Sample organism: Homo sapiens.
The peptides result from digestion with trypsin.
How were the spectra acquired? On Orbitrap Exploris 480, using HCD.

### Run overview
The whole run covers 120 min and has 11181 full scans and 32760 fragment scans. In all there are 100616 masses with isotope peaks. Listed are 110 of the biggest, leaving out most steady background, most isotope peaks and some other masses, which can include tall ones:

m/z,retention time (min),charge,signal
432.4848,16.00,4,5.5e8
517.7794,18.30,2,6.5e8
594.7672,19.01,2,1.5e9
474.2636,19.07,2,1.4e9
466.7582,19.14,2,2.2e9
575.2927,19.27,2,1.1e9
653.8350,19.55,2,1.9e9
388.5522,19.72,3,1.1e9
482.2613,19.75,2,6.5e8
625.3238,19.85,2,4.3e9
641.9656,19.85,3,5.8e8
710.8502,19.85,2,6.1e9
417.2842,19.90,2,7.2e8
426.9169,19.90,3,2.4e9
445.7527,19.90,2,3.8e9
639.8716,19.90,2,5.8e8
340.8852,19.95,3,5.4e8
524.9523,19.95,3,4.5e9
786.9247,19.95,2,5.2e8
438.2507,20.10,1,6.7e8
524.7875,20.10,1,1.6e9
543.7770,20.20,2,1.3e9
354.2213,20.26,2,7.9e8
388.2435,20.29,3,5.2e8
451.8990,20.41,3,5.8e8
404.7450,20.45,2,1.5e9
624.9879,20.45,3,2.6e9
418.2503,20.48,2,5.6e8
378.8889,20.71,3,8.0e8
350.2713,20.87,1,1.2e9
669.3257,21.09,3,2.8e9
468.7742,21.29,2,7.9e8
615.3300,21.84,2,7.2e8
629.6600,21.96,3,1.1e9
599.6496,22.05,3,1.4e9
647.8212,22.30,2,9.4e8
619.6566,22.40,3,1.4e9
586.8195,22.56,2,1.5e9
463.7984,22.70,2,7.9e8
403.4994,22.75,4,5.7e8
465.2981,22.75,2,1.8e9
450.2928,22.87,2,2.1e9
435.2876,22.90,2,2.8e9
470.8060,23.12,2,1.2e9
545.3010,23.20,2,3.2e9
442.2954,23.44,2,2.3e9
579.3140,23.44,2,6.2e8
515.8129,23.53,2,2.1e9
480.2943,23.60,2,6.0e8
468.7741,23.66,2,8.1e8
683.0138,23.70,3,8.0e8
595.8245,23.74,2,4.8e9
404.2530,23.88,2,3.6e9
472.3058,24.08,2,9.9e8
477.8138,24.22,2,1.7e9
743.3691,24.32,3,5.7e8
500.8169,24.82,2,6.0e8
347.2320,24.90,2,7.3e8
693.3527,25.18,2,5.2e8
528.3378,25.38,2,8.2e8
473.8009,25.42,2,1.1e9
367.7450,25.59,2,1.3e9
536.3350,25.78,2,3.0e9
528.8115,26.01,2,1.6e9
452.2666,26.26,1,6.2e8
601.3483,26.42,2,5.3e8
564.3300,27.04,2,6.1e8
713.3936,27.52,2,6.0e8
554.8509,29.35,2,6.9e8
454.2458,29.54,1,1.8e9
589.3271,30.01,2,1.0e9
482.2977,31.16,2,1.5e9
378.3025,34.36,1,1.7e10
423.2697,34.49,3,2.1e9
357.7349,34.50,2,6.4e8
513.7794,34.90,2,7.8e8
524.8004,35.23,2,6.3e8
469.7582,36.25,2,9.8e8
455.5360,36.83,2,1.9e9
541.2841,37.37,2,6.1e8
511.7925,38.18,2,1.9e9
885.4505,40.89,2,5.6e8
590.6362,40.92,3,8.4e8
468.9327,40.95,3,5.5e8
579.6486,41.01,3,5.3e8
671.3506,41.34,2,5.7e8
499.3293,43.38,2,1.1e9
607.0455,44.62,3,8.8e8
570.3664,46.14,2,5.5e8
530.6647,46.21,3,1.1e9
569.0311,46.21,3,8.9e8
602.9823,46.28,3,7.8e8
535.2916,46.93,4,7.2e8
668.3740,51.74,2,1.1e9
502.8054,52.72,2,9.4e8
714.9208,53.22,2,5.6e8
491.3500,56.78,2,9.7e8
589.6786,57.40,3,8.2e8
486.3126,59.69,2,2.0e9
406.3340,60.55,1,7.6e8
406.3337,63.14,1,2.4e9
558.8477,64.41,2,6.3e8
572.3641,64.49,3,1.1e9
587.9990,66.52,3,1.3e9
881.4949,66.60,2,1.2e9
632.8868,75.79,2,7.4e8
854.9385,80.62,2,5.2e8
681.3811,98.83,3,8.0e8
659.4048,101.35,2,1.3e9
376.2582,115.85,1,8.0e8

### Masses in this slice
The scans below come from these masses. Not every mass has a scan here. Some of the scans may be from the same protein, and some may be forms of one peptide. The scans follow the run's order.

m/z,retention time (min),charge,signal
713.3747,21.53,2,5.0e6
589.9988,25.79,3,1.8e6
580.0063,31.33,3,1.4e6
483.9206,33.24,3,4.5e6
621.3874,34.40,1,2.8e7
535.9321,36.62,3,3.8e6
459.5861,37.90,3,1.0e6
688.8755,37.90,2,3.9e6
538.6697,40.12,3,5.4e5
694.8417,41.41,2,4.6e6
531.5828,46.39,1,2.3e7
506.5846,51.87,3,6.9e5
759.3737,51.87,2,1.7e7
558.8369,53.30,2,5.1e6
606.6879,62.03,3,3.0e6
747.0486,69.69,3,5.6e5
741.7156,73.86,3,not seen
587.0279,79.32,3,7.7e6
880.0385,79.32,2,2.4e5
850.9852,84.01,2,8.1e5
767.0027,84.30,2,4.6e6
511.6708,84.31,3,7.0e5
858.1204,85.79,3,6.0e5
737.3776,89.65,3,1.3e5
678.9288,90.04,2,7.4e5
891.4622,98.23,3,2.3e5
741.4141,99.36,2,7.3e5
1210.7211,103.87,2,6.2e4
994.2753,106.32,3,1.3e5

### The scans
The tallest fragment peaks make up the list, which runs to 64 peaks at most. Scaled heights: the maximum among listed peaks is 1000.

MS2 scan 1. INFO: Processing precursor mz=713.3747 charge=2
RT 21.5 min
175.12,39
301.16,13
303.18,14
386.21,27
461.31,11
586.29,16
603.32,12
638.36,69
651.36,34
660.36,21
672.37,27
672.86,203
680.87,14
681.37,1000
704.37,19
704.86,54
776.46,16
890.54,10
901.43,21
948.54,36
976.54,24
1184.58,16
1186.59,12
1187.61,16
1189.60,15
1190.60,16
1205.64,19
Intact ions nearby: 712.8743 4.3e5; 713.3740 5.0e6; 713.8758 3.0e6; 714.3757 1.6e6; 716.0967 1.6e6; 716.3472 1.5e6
Assigned peaks: 175.12: y1; 303.18: y3; 461.31: b1; 776.46: b4; 976.54: b6; 386.21: y4-CH4SO; 586.29: y6-CH4SO; 901.43: y9-CH4SO; 948.54: a6; 681.37: precursor-CH4SO^2; 704.37: precursor-H2O^2; 704.86: precursor-NH3^2
Leading candidate: [TMTpro]-RVSEAEM[Oxidation]AGR (confidence 90%)
From: Fibulin-2 (FBLN2, P98095)

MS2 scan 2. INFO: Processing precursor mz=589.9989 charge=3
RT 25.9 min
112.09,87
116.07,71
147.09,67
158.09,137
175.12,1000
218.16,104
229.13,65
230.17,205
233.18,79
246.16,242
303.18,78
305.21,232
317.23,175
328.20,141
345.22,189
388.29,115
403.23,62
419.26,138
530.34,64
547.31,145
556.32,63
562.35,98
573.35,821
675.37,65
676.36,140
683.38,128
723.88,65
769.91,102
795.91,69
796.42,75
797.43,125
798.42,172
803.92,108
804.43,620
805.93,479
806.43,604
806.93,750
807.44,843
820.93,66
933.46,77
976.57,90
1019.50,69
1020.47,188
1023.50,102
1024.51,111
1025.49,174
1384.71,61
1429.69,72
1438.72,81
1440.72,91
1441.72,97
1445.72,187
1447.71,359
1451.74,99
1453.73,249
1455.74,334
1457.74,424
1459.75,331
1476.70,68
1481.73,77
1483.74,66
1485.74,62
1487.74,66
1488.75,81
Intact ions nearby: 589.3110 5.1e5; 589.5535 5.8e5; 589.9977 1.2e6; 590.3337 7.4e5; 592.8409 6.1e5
Assigned peaks: 175.12: y1; 403.23: y3; 675.37: y8^2; 419.26: b1; 547.31: b2; 676.36: b3; 933.46: b5; 683.38: b6^2; 797.43: b8^2; 158.09: y1-NH3; 112.09: imm R-NH3; 305.21: intact tag
Leading candidate: [TMTpro]-NQEQEK[TMTpro]VER (confidence 99%)
From: Eukaryotic translation initiation factor 3 subunit C (EIF3C, Q99613) (or a close relative)

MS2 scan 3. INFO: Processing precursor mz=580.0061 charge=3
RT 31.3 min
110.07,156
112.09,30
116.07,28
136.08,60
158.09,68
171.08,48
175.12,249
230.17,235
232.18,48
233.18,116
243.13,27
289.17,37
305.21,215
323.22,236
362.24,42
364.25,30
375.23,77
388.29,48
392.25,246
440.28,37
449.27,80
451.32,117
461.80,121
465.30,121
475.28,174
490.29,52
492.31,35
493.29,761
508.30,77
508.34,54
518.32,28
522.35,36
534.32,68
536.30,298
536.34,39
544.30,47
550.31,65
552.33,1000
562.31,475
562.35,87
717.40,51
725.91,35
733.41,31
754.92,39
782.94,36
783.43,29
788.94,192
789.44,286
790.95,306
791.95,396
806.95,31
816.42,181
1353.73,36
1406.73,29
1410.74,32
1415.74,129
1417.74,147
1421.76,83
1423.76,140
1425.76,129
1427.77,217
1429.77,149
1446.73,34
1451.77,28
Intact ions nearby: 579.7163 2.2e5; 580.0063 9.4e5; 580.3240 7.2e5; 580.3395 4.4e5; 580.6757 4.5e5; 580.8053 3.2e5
Assigned peaks: 175.12: y1; 375.23: y3; 816.42: y7; 362.24: b1; 490.29: b2; 461.80: b3^2; 725.91: b8^2; 158.09: y1-NH3; 112.09: imm R-NH3; 305.21: intact tag
Leading candidate: [TMTpro]-GQK[TMTpro]PSQESLR (confidence 90%)
From: Synaptopodin (SYNPO, Q8N3V7)

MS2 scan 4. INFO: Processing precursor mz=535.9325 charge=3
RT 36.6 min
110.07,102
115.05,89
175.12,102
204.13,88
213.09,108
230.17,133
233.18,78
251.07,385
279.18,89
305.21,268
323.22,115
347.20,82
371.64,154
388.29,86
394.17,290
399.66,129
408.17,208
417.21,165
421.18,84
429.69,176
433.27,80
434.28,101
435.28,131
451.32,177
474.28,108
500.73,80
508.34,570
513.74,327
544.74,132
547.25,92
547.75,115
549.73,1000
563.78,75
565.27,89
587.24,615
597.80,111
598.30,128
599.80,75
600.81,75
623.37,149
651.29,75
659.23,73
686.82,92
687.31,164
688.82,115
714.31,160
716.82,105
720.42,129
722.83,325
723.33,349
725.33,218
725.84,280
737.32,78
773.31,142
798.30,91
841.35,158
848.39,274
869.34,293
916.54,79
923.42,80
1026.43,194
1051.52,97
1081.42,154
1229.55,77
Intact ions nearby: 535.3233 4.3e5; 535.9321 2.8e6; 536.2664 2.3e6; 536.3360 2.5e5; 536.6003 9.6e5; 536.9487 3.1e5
Assigned peaks: 451.32: y1; 508.34: y2; 798.30: b6; 399.66: b6^2; 869.34: b7; 549.73: b9^2; 720.42: y4-NH3; 1081.42: b9-NH3; 841.35: a7; 110.07: imm H; 305.21: intact tag
Leading candidate: [Acetyl]-M[Oxidation]DHLNEATQGK[TMTpro] (confidence 90%)
From: DNA-binding protein SATB1 (SATB1, Q01826)

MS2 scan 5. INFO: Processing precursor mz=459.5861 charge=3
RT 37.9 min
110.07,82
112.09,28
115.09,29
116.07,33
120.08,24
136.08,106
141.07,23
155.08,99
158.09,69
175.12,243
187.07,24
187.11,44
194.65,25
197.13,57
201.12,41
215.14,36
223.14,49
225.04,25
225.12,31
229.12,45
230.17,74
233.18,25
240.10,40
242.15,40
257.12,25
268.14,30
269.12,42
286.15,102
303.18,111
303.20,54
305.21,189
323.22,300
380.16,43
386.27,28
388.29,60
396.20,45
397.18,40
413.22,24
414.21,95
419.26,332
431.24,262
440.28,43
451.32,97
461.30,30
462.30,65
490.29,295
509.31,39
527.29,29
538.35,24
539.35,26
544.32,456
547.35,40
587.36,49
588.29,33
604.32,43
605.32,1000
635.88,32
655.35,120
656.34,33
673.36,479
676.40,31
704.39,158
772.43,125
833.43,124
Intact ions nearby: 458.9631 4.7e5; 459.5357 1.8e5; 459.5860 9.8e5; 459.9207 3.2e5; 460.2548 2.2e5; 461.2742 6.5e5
Assigned peaks: 175.12: y1; 303.18: y2; 431.24: y3; 544.32: y4; 673.36: y5; 772.43: y6; 419.26: b1; 490.29: b2; 605.32: b3; 704.39: b4; 833.43: b5; 158.09: y1-NH3; 286.15: y2-NH3; 413.22: y3-H2O; 414.21: y3-NH3; 527.29: y4-NH3; 655.35: y5-H2O; 656.34: y5-NH3; 588.29: b3-NH3; 462.30: a2; 676.40: a4; 187.07: internal AD; 201.12: internal VE-CO; 229.12: internal VE; 242.15: internal LQ; 257.12: internal QQ; 112.09: imm R-NH3; 305.21: intact tag
Leading candidate: [TMTpro]-NADVELQQR (confidence 99%)
From: AP-2 complex subunit alpha-1 (AP2A1, O95782) (or a close relative)

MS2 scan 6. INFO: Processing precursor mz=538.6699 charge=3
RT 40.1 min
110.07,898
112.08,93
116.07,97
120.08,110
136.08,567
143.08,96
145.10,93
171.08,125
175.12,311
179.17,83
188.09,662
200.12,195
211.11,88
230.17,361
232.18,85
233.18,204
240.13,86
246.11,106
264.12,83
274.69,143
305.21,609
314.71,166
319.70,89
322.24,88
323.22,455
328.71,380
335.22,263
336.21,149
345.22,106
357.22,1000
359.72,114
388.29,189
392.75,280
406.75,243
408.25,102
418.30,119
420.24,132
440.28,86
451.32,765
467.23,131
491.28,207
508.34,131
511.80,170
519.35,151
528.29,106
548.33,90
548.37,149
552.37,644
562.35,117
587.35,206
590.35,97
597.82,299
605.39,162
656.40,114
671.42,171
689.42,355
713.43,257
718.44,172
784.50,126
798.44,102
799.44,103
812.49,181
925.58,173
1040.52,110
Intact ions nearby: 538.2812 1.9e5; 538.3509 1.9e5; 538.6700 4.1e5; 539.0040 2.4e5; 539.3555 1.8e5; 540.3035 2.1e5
Assigned peaks: 451.32: y1; 552.37: y2; 689.42: y3; 345.22: y3^2; 548.33: y7^2; 418.30: b1; 519.35: b2; 656.40: b3; 328.71: b3^2; 713.43: b4; 357.22: b4^2; 812.49: b5; 406.75: b5^2; 925.58: b6; 671.42: y3-H2O; 336.21: y3-H2O^2; 784.50: y4-H2O; 392.75: y4-H2O^2; 319.70: b3-H2O^2; 110.07: imm H; 305.21: intact tag
Leading candidate: [TMTpro]-LTHGVLHTK[TMTpro] (confidence 99%)
From: 5'-3' exonuclease PLD3 (PLD3, Q8IV08)

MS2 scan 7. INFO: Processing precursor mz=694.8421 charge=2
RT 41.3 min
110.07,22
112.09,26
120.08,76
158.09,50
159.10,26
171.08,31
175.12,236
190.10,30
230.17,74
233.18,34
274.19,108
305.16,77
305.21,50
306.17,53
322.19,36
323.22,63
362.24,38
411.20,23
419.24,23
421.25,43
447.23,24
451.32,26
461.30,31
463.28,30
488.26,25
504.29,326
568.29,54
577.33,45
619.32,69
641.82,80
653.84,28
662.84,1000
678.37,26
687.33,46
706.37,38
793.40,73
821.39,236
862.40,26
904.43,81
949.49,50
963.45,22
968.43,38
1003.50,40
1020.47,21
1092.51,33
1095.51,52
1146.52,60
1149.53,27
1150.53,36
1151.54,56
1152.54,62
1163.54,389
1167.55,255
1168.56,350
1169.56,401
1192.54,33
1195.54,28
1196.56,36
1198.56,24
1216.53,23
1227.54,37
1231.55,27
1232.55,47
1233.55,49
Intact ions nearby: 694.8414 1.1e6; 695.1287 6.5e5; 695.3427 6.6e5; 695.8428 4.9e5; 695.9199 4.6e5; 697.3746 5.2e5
Assigned peaks: 175.12: y1; 322.19: y2; 421.25: y3; 568.29: y4; 362.24: b1; 463.28: b2; 577.33: b3; 706.37: b4; 821.39: b5; 968.43: b6; 158.09: y1-NH3; 305.16: y2-NH3; 504.29: y4-CH4SO; 619.32: y5-CH4SO; 862.40: y7-CH4SO; 963.45: y8-CH4SO; 904.43: b6-CH4SO; 1003.50: b7-CH4SO; 1196.56: b8-H2O; 678.37: a4; 793.40: a5; 662.84: precursor-CH4SO^2; 112.09: imm R-NH3; 120.08: imm F; 305.21: intact tag
Leading candidate: [TMTpro]-GTNEDM[Oxidation]VFR (confidence 99%)
From: EGF-like repeat and discoidin I-like domain-containing protein 3 (EDIL3, O43854)

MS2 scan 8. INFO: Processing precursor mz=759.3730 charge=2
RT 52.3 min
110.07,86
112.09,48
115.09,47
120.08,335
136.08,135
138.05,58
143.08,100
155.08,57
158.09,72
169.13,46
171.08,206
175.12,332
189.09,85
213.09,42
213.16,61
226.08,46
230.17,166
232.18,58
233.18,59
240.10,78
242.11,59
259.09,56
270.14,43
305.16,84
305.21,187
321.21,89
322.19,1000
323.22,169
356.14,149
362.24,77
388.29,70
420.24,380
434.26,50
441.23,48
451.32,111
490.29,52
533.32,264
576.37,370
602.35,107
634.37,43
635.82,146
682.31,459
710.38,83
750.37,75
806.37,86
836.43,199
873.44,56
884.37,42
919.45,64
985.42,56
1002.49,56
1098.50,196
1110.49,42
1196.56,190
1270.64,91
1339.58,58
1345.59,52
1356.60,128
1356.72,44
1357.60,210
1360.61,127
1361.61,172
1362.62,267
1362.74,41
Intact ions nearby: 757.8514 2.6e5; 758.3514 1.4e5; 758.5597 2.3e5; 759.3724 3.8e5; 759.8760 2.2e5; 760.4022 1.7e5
Assigned peaks: 175.12: y1; 322.19: y2; 682.31: y6; 884.37: y8; 985.42: y9; 1098.50: y10; 420.24: b1; 533.32: b2; 634.37: b3; 836.43: b5; 1196.56: b9; 158.09: y1-NH3; 305.16: y2-NH3; 750.37: precursor-H2O^2; 171.08: internal TS-H2O; 189.09: internal TS; 112.09: imm R-NH3; 120.08: imm F; 305.21: intact tag
Leading candidate: [TMTpro]-DITSDTSGDFR (confidence 99%)
From: Annexin A1 (ANXA1, P04083)

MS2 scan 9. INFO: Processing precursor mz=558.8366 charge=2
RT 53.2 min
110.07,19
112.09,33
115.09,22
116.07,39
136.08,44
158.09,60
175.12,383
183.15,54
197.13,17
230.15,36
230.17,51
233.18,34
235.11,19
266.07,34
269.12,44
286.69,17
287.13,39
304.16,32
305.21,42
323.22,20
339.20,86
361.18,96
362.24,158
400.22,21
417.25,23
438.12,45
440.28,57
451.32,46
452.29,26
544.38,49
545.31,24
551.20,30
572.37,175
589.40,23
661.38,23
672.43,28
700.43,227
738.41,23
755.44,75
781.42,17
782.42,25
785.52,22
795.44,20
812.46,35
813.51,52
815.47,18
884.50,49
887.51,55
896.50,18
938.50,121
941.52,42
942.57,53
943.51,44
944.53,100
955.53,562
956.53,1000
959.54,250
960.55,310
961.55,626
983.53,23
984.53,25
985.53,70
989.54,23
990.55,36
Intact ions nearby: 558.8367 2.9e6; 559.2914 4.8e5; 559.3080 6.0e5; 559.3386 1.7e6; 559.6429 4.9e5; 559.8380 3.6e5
Assigned peaks: 175.12: y1; 304.16: y2; 417.25: y3; 545.31: y4; 755.44: y6; 362.24: b1; 572.37: b3; 700.43: b4; 813.51: b5; 158.09: y1-NH3; 287.13: y2-NH3; 400.22: y3-NH3; 738.41: y6-NH3; 544.38: a3; 672.43: a4; 785.52: a5; 339.20: internal PLQ; 452.29: internal PLQL; 112.09: imm R-NH3; 305.21: intact tag
Leading candidate: [TMTpro]-GPLQLER (confidence 99%)
From: Leucine-rich alpha-2-glycoprotein (LRG1, P02750)

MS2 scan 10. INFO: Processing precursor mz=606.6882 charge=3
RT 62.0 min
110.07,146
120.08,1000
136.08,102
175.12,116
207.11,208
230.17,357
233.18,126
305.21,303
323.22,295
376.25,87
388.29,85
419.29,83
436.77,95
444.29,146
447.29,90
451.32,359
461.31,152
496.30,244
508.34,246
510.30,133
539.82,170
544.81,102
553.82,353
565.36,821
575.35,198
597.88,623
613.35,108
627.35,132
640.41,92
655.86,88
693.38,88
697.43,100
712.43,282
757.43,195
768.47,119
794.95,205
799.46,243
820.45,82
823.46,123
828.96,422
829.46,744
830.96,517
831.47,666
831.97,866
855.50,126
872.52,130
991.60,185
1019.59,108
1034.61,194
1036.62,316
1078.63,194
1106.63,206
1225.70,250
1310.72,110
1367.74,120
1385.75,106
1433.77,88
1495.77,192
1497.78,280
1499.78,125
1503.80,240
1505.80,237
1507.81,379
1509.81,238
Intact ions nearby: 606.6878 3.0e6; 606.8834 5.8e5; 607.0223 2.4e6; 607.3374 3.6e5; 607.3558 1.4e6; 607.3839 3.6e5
Assigned peaks: 451.32: y1; 508.34: y2; 565.36: y3; 712.43: y4; 799.46: y5; 461.31: b1; 872.52: b6; 436.77: b6^2; 1019.59: b7; 510.30: b7^2; 1106.63: b8; 553.82: b8^2; 627.35: b9^2; 1310.72: b10; 655.86: b10^2; 1367.74: b11; 640.41: b3-NH3; 697.43: b4-NH3; 768.47: b5-NH3; 855.50: b6-NH3; 544.81: b8-H2O^2; 991.60: a7; 1078.63: a8; 120.08: imm F; 305.21: intact tag
Leading candidate: [TMTpro]-RPVGASFSFGGK[TMTpro] (confidence 99%)
From: Protein transport protein Sec31A (SEC31A, O94979)

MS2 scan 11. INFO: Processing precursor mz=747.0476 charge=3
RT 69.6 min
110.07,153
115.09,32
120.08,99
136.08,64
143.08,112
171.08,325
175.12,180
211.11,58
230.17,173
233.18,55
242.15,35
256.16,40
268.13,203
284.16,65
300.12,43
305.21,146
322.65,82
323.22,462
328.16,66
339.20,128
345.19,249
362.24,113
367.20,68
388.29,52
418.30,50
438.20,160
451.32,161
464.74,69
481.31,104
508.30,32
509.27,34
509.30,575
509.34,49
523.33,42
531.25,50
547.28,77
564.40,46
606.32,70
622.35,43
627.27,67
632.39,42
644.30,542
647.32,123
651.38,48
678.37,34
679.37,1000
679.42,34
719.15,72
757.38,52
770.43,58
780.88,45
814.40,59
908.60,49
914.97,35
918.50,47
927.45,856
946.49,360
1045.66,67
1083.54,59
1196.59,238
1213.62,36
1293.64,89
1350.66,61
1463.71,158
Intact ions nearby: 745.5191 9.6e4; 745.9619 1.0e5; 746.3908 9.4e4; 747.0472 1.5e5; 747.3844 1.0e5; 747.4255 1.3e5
Assigned peaks: 175.12: y1; 345.19: y3; 531.25: y5; 644.30: y6; 322.65: y6^2; 757.38: y7; 814.40: y8; 927.45: y9; 1083.54: y11; 1196.59: y12; 1293.64: y13; 647.32: y13^2; 1350.66: y14; 1463.71: y15; 780.88: y16^2; 362.24: b1; 509.30: b2; 622.35: b3; 679.37: b4; 946.49: b7; 1213.62: b10; 328.16: y3-NH3; 627.27: y6-NH3; 481.31: a2; 651.38: a4; 918.50: a7; 143.08: internal P[Oxidation]G-CO; 171.08: internal P[Oxidation]G; 211.11: internal PP[Oxidation]; 268.13: internal P[Oxidation]GP; 284.16: internal P[Oxidation]GL; 300.12: internal P[Oxidation]GE; 367.20: internal PP[Oxidation]GV; 438.20: internal P[Oxidation]GPP[Oxidation]G; 120.08: imm F; 305.21: intact tag
Leading candidate: [TMTpro]-GFP[Oxidation]GPP[Oxidation]GPP[Oxidation]GVP[Oxidation]GLP[Oxidation]GEP[Oxidation]GR (confidence 75%)
From: Collagen alpha-1(XVIII) chain (COL18A1, P39060), if the peptide is right

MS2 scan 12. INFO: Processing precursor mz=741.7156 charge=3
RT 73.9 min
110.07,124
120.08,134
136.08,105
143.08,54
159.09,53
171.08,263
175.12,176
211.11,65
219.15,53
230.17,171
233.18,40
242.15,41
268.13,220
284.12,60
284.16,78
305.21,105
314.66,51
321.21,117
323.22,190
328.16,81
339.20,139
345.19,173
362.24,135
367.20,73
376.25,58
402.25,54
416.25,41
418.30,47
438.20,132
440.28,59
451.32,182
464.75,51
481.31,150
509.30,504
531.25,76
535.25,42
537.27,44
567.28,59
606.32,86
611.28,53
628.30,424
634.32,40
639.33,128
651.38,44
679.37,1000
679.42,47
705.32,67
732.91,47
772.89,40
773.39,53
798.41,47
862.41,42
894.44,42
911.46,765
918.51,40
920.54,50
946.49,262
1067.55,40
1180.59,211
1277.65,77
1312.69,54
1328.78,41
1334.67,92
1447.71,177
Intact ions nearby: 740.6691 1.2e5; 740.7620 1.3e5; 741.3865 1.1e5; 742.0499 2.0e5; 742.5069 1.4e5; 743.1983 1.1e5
Assigned peaks: 175.12: y1; 345.19: y3; 531.25: y5; 628.30: y6; 314.66: y6^2; 798.41: y8; 911.46: y9; 1067.55: y11; 1180.59: y12; 1277.65: y13; 639.33: y13^2; 1334.67: y14; 1447.71: y15; 772.89: y16^2; 362.24: b1; 509.30: b2; 679.37: b4; 946.49: b7; 1312.69: b11; 328.16: y3-NH3; 611.28: y6-NH3; 894.44: y9-NH3; 481.31: a2; 651.38: a4; 143.08: internal P[Oxidation]G-CO; 171.08: internal P[Oxidation]G; 211.11: internal PP[Oxidation]; 268.13: internal P[Oxidation]GP; 284.12: internal PGE; 284.16: internal P[Oxidation]GL; 367.20: internal PP[Oxidation]GV; 438.20: internal P[Oxidation]GPP[Oxidation]G; 535.25: internal P[Oxidation]GPP[Oxidation]GP; 537.27: internal P[Oxidation]GPP[Oxidation]GV; 567.28: internal P[Oxidation]GLPGE; 120.08: imm F; 305.21: intact tag; 773.39: y16^2+i
Leading candidate: [TMTpro]-GFP[Oxidation]GPP[Oxidation]GPP[Oxidation]GVP[Oxidation]GLPGEP[Oxidation]GR (confidence 70%)
From: Collagen alpha-1(XVIII) chain (COL18A1, P39060), if the peptide is right

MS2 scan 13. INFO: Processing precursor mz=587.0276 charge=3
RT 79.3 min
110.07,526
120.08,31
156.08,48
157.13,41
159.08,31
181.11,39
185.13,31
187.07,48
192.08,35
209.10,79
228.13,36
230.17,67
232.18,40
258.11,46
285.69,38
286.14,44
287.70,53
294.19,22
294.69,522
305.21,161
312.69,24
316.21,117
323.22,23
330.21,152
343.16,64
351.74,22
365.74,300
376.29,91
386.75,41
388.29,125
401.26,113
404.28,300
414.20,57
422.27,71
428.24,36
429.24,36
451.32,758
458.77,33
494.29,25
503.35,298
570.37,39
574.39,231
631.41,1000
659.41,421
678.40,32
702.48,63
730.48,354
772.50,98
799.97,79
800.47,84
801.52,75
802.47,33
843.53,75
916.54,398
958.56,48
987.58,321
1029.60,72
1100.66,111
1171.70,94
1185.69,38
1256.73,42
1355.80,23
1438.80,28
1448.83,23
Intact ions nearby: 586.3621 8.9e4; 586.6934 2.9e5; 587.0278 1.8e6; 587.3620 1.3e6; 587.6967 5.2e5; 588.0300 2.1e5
Assigned peaks: 451.32: y1; 294.69: y2^2; 659.41: y3; 330.21: y3^2; 772.50: y4; 386.75: y4^2; 987.58: b8; 1100.66: b9; 1171.70: b10; 570.37: y2-H2O; 157.13: internal LA-CO; 181.11: internal AH-CO; 185.13: internal LA; 209.10: internal AH; 110.07: imm H; 305.21: intact tag
Leading candidate: [TMTpro]-ALGSLPSGLAHK[TMTpro] (confidence 90%)
From: Zinc finger protein 648 (ZNF648, Q5T619)

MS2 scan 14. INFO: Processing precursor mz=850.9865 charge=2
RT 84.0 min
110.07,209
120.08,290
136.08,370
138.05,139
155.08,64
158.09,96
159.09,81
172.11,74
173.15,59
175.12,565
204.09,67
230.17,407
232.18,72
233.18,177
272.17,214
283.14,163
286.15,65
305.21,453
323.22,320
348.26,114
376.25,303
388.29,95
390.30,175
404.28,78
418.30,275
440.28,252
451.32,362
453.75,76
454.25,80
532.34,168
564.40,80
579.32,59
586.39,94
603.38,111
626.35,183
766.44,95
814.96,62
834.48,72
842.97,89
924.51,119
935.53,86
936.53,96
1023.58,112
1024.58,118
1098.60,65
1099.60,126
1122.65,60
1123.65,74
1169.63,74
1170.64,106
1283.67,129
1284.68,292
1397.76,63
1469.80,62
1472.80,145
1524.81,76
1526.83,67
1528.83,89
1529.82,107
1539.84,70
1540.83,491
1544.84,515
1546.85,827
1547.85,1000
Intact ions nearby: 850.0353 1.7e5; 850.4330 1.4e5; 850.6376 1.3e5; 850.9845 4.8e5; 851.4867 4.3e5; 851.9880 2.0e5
Assigned peaks: 175.12: y1; 579.32: y4; 834.48: y7; 935.53: y8; 1098.60: y9; 1169.63: y10; 1283.67: y11; 418.30: b1; 532.34: b2; 603.38: b3; 766.44: b4; 924.51: b6; 1023.58: b7; 1122.65: b8; 158.09: y1-NH3; 286.15: y2-NH3; 390.30: a1; 136.08: imm Y; 305.21: intact tag; 936.53: y8+i; 1024.58: b7+i; 1123.65: b8+i; 1170.64: y10+i
Leading candidate: [TMTpro]-LNAYTGVVYLQR (confidence 99%)
From: Fibulin-2 (FBLN2, P98095)

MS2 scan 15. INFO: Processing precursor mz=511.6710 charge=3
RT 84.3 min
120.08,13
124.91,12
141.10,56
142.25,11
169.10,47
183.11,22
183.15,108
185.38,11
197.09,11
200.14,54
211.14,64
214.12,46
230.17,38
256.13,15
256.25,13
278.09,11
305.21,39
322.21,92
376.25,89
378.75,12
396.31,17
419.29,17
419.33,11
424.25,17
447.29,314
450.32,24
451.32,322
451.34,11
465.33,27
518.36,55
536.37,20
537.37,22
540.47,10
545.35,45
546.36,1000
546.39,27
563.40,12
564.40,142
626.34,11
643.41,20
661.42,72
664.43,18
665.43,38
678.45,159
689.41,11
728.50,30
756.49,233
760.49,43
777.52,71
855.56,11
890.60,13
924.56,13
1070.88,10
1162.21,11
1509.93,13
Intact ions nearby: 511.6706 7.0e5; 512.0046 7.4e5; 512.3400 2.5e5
Assigned peaks: 451.32: y1; 564.40: y2; 678.45: y3; 777.52: y4; 890.60: y5; 376.25: b1; 447.29: b2; 546.36: b3; 643.41: b4; 756.49: b5; 855.56: b6; 546.39: y2-H2O; 661.42: y3-NH3; 760.49: y4-NH3; 419.29: a2; 518.36: a3; 728.50: a5; 183.15: internal PI-CO; 211.14: internal PI; 214.12: internal VN; 424.25: internal PIVN; 305.21: intact tag
Leading candidate: [TMTpro]-AAVPIVNLK[TMTpro] (confidence 99%)
From: Collagen alpha-1(XVIII) chain (COL18A1, P39060)

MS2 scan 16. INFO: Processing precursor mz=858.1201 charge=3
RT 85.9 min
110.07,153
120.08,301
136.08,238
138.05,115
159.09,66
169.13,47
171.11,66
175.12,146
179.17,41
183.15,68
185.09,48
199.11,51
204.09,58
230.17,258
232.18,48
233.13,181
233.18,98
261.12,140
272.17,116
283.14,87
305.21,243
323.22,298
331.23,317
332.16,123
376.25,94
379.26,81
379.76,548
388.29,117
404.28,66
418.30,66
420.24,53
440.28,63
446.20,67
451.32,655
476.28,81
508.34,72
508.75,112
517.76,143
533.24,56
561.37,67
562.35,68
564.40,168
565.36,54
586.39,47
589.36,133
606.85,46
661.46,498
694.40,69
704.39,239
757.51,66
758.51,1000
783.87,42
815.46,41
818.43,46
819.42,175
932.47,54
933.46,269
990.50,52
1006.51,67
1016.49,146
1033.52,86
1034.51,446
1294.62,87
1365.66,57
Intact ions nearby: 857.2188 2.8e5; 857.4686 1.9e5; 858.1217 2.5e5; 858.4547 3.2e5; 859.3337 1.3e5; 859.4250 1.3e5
Assigned peaks: 451.32: y1; 564.40: y2; 661.46: y3; 331.23: y3^2; 758.51: y4; 379.76: y4^2; 476.28: b2; 589.36: b3; 704.39: b4; 819.42: b5; 933.46: b6; 1034.51: b7; 1294.62: b9; 1365.66: b10; 1016.49: b7-H2O; 561.37: a3; 1006.51: a7; 171.11: internal TP-CO; 199.11: internal TP; 233.13: internal PY-CO; 261.12: internal PY; 332.16: internal PYA; 446.20: internal PYAN; 533.24: internal PYANS; 120.08: imm F; 136.08: imm Y; 305.21: intact tag
Leading candidate: [TMTpro]-GNIDN[Deamidated]NTPYANSFTPPIK[TMTpro] (confidence 75%); else [TMTpro]-GNIDNN[Deamidated]TPYANSFTPPIK[TMTpro] (confidence 25%)
Too few site-determining ions to place the modification firmly.
From: EGF-like repeat and discoidin I-like domain-containing protein 3 (EDIL3, O43854)

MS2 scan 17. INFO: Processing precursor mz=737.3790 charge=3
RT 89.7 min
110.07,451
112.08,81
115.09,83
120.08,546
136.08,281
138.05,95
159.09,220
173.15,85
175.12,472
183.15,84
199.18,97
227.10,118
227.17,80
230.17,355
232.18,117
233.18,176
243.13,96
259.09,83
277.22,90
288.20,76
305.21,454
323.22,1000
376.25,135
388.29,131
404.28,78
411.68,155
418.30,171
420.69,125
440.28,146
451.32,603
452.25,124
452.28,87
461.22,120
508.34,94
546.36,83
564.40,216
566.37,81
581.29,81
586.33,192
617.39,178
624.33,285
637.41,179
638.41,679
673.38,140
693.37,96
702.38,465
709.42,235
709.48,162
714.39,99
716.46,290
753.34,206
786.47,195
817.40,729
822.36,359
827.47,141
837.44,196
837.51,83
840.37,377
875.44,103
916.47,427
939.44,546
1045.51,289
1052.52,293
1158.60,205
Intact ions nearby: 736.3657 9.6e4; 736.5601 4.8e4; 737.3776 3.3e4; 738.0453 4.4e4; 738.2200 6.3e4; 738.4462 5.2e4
Assigned peaks: 175.12: y1; 288.20: y2; 702.38: y6; 817.40: y7; 916.47: y8; 1045.51: y9; 1158.60: y10; 452.25: b1; 581.29: b2; 753.34: b4; 840.37: b5; 939.44: b6; 1052.52: b7; 822.36: b5-H2O; 875.44: b6-CH4SO; 305.21: intact tag
Leading candidate: [TMTpro]-M[Oxidation]EGDSVLLEVDGEEVLR (confidence 99%)
From: Sex hormone-binding globulin (SHBG, P04278)

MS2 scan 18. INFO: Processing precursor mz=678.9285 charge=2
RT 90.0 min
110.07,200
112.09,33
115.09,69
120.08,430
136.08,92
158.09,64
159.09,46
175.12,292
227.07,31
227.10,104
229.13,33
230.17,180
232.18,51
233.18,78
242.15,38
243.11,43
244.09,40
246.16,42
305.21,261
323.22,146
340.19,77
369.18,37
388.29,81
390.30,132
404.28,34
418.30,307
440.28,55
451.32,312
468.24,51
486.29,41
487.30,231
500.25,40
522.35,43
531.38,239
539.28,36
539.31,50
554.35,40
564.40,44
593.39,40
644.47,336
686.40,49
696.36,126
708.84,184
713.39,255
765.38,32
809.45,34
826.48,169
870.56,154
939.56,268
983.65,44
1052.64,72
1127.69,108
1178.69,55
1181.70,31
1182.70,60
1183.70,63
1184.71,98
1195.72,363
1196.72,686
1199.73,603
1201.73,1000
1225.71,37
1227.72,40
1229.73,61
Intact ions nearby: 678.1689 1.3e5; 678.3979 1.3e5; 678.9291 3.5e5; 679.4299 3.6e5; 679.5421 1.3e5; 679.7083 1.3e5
Assigned peaks: 175.12: y1; 246.16: y2; 487.30: y4; 713.39: y6; 826.48: y7; 939.56: y8; 418.30: b1; 531.38: b2; 644.47: b3; 870.56: b5; 983.65: b6; 158.09: y1-NH3; 229.13: y2-NH3; 696.36: y6-NH3; 809.45: y7-NH3; 390.30: a1; 340.19: internal LPE; 468.24: internal PELQ; 539.28: internal PELQA; 112.09: imm R-NH3; 305.21: intact tag
Leading candidate: [TMTpro]-LILPELQAR (confidence 99%)
From: Stimulator of interferon genes protein (STING1, Q86WV6)

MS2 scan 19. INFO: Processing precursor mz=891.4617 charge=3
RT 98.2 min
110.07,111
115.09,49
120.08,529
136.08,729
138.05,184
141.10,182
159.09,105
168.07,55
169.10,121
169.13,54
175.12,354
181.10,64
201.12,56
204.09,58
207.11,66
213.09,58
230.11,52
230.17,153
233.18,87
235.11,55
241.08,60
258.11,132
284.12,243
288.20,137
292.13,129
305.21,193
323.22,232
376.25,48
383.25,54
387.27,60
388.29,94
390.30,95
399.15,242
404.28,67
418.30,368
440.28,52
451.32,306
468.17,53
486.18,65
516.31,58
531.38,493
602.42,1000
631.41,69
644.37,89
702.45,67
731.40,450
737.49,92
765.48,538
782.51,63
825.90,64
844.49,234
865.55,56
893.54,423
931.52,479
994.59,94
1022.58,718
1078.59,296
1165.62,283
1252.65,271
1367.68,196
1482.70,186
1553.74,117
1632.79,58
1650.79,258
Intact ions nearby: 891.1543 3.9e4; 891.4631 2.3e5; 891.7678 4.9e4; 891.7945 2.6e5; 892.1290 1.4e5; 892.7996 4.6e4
Assigned peaks: 175.12: y1; 288.20: y2; 387.27: y3; 516.31: y4; 644.37: y5; 731.40: y6; 844.49: y7; 931.52: y8; 1078.59: y9; 1165.62: y10; 1252.65: y11; 1367.68: y12; 1482.70: y13; 1553.74: y14; 1650.79: y15; 825.90: y15^2; 418.30: b1; 531.38: b2; 602.42: b3; 765.48: b4; 893.54: b5; 1022.58: b6; 1632.79: y15-H2O; 390.30: a1; 737.49: a4; 865.55: a5; 994.59: a6; 141.10: internal PA-CO; 169.10: internal PA; 201.12: internal SL; 207.11: internal AY-CO; 230.11: internal QE-CO; 235.11: internal AY; 258.11: internal QE; 284.12: internal PAD; 292.13: internal YQ; 399.15: internal PADD; 486.18: internal PADDS; 120.08: imm F; 136.08: imm Y; 305.21: intact tag
Leading candidate: [TMTpro]-LIAYQEPADDSSFSLSQEVLR (confidence 99%)
From: Stimulator of interferon genes protein (STING1, Q86WV6)

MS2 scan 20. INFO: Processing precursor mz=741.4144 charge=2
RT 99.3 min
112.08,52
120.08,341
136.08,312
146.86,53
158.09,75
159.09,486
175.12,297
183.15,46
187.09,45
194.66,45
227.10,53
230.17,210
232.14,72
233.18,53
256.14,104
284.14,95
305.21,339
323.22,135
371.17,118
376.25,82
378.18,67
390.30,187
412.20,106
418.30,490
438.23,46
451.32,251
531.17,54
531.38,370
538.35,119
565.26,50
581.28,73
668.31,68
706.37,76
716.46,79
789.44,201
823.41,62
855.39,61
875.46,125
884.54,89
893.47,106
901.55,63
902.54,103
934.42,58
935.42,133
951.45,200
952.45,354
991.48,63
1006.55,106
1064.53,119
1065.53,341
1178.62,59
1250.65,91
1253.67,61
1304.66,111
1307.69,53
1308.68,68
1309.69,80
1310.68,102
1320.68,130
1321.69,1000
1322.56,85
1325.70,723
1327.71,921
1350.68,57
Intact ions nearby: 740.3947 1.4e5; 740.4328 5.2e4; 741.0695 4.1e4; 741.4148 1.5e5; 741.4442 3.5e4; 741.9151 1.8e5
Assigned peaks: 175.12: y1; 232.14: y2; 581.28: y4; 668.31: y5; 951.45: y7; 1064.53: y8; 418.30: b1; 531.38: b2; 901.55: b5; 158.09: y1-NH3; 378.18: y3-NH3; 934.42: y7-NH3; 390.30: a1; 371.17: internal PWS; 136.08: imm Y; 159.09: imm W; 305.21: intact tag
Leading candidate: [TMTpro]-ILPWSWYGR (confidence 99%)
From: EGF-like repeat and discoidin I-like domain-containing protein 3 (EDIL3, O43854)

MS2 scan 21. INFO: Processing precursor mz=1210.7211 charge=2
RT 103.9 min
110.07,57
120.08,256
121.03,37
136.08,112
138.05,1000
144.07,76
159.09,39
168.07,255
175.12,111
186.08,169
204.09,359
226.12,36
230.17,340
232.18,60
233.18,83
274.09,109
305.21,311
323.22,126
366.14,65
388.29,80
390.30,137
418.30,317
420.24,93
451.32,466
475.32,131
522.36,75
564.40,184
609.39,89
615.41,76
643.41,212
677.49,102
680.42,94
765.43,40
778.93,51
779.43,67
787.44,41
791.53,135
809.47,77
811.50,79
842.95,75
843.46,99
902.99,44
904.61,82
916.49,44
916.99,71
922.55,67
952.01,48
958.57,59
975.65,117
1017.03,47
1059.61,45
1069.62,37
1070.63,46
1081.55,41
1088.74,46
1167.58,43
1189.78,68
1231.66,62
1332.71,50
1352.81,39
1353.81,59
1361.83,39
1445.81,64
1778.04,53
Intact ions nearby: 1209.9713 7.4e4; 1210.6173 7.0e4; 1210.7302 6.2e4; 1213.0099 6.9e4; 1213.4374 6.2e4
Assigned peaks: 451.32: y1; 564.40: y2; 677.49: y3; 791.53: y4; 904.61: y5; 975.65: y6; 1088.74: y7; 1189.78: y8; 1361.83: y10; 1778.04: y14; 418.30: b1; 475.32: b2; 643.41: b4; 811.50: b6; 958.57: b7; 1059.61: b8; 1231.66: b10; 1332.71: b11; 1445.81: b12; 390.30: a1; 615.41: a4; 226.12: internal GPA; 120.08: imm F; 305.21: intact tag
Leading candidate: [TMTpro]-IGPAPAFTGDTIALNIIK[TMTpro] (confidence 99%)
From: Fibulin-2 (FBLN2, P98095)

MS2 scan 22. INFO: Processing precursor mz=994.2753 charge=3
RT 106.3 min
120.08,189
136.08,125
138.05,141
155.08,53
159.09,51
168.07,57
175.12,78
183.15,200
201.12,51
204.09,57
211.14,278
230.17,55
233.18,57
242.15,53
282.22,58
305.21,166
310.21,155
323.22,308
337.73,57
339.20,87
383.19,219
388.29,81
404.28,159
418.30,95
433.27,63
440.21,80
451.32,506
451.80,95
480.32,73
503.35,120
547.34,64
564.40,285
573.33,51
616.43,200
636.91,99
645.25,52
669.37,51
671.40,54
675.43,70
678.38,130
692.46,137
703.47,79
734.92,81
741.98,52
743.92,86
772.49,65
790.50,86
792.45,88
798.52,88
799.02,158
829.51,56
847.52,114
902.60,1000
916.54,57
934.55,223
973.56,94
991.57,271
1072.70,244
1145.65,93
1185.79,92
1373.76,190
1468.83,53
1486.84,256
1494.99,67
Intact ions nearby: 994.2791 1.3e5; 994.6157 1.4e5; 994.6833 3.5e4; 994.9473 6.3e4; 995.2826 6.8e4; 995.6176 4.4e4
Assigned peaks: 451.32: y1; 564.40: y2; 692.46: y3; 902.60: y5; 451.80: y5^2; 1072.70: y7; 1185.79: y8; 1494.99: y11; 404.28: b1; 503.35: b2; 616.43: b3; 703.47: b4; 790.50: b5; 847.52: b6; 934.55: b7; 991.57: b8; 1145.65: b10; 1373.76: b12; 1486.84: b13; 675.43: y3-NH3; 772.49: b5-H2O; 829.51: b6-H2O; 916.54: b7-H2O; 973.56: b8-H2O; 1468.83: b13-H2O; 155.08: internal GP; 183.15: internal LP-CO; 201.12: internal LS; 211.14: internal LP; 242.15: internal LQ; 310.21: internal PLV; 339.20: internal PLQ; 383.19: internal PGLD; 480.32: internal PLVLG; 305.21: intact tag
Leading candidate: [TMTpro]-VVLSSGSGPGLDLPLVLGLPLQLK[TMTpro] (confidence 99%)
From: Sex hormone-binding globulin (SHBG, P04278)

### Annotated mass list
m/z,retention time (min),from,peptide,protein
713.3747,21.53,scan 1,[TMTpro]-RVSEAEM[Oxidation]AGR,FBLN2
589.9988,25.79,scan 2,[TMTpro]-NQEQEK[TMTpro]VER,EIF3C (or a close relative)
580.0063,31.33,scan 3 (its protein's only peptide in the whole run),[TMTpro]-GQK[TMTpro]PSQESLR,SYNPO (rests on one peptide)
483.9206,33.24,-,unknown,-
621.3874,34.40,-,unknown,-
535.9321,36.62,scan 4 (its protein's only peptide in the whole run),[Acetyl]-M[Oxidation]DHLNEATQGK[TMTpro],SATB1 (rests on one peptide)
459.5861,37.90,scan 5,[TMTpro]-NADVELQQR,AP2A1 (or a close relative)
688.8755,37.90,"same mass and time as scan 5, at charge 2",[TMTpro]-NADVELQQR,AP2A1 (or a close relative)
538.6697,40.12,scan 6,[TMTpro]-LTHGVLHTK[TMTpro],PLD3
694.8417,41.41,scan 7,[TMTpro]-GTNEDM[Oxidation]VFR,EDIL3
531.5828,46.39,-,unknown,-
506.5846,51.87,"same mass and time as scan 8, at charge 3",[TMTpro]-DITSDTSGDFR,ANXA1
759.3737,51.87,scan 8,[TMTpro]-DITSDTSGDFR,ANXA1
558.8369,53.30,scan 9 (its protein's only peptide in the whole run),[TMTpro]-GPLQLER,LRG1 (rests on one peptide)
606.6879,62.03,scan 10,[TMTpro]-RPVGASFSFGGK[TMTpro],SEC31A
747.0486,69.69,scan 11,[TMTpro]-GFP[Oxidation]GPP[Oxidation]GPP[Oxidation]GVP[Oxidation]GLP[Oxidation]GEP[Oxidation]GR (uncertain),"COL18A1, if the peptide is right"
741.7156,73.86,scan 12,[TMTpro]-GFP[Oxidation]GPP[Oxidation]GPP[Oxidation]GVP[Oxidation]GLPGEP[Oxidation]GR (uncertain),"COL18A1, if the peptide is right"
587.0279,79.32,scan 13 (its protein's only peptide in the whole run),[TMTpro]-ALGSLPSGLAHK[TMTpro],ZNF648 (rests on one peptide)
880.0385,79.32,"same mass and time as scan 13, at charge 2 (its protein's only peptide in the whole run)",[TMTpro]-ALGSLPSGLAHK[TMTpro],ZNF648 (rests on one peptide)
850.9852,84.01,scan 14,[TMTpro]-LNAYTGVVYLQR,FBLN2
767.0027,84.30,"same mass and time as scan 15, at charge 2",[TMTpro]-AAVPIVNLK[TMTpro],COL18A1
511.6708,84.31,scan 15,[TMTpro]-AAVPIVNLK[TMTpro],COL18A1
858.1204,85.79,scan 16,[TMTpro]-GNIDN[Deamidated]NTPYANSFTPPIK[TMTpro] (site uncertain),EDIL3
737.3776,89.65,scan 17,[TMTpro]-M[Oxidation]EGDSVLLEVDGEEVLR,SHBG
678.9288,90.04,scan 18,[TMTpro]-LILPELQAR,STING1
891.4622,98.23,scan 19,[TMTpro]-LIAYQEPADDSSFSLSQEVLR,STING1
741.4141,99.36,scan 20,[TMTpro]-ILPWSWYGR,EDIL3
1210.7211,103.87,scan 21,[TMTpro]-IGPAPAFTGDTIALNIIK[TMTpro],FBLN2
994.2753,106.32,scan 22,[TMTpro]-VVLSSGSGPGLDLPLVLGLPLQLK[TMTpro],SHBG

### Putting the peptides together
- Scans 1, 14 and 21: 3 peptides of Fibulin-2 (FBLN2, P98095). These scans cover residues 576-585, 1106-1123 and 1135-1146 of its 1184 residues.
- Scans 7, 16 and 20: 3 peptides of EGF-like repeat and discoidin I-like domain-containing protein 3 (EDIL3, O43854). These scans cover residues 264-290 and 458-466 of its 480 residues.
- Scans 17 and 22: 2 peptides of Sex hormone-binding globulin (SHBG, P04278). These scans cover residues 136-152 and 286-309 of its 402 residues.
- Scans 18 and 19: 2 peptides of Stimulator of interferon genes protein (STING1, Q86WV6). These scans cover residues 170-178 and 311-331 of its 379 residues.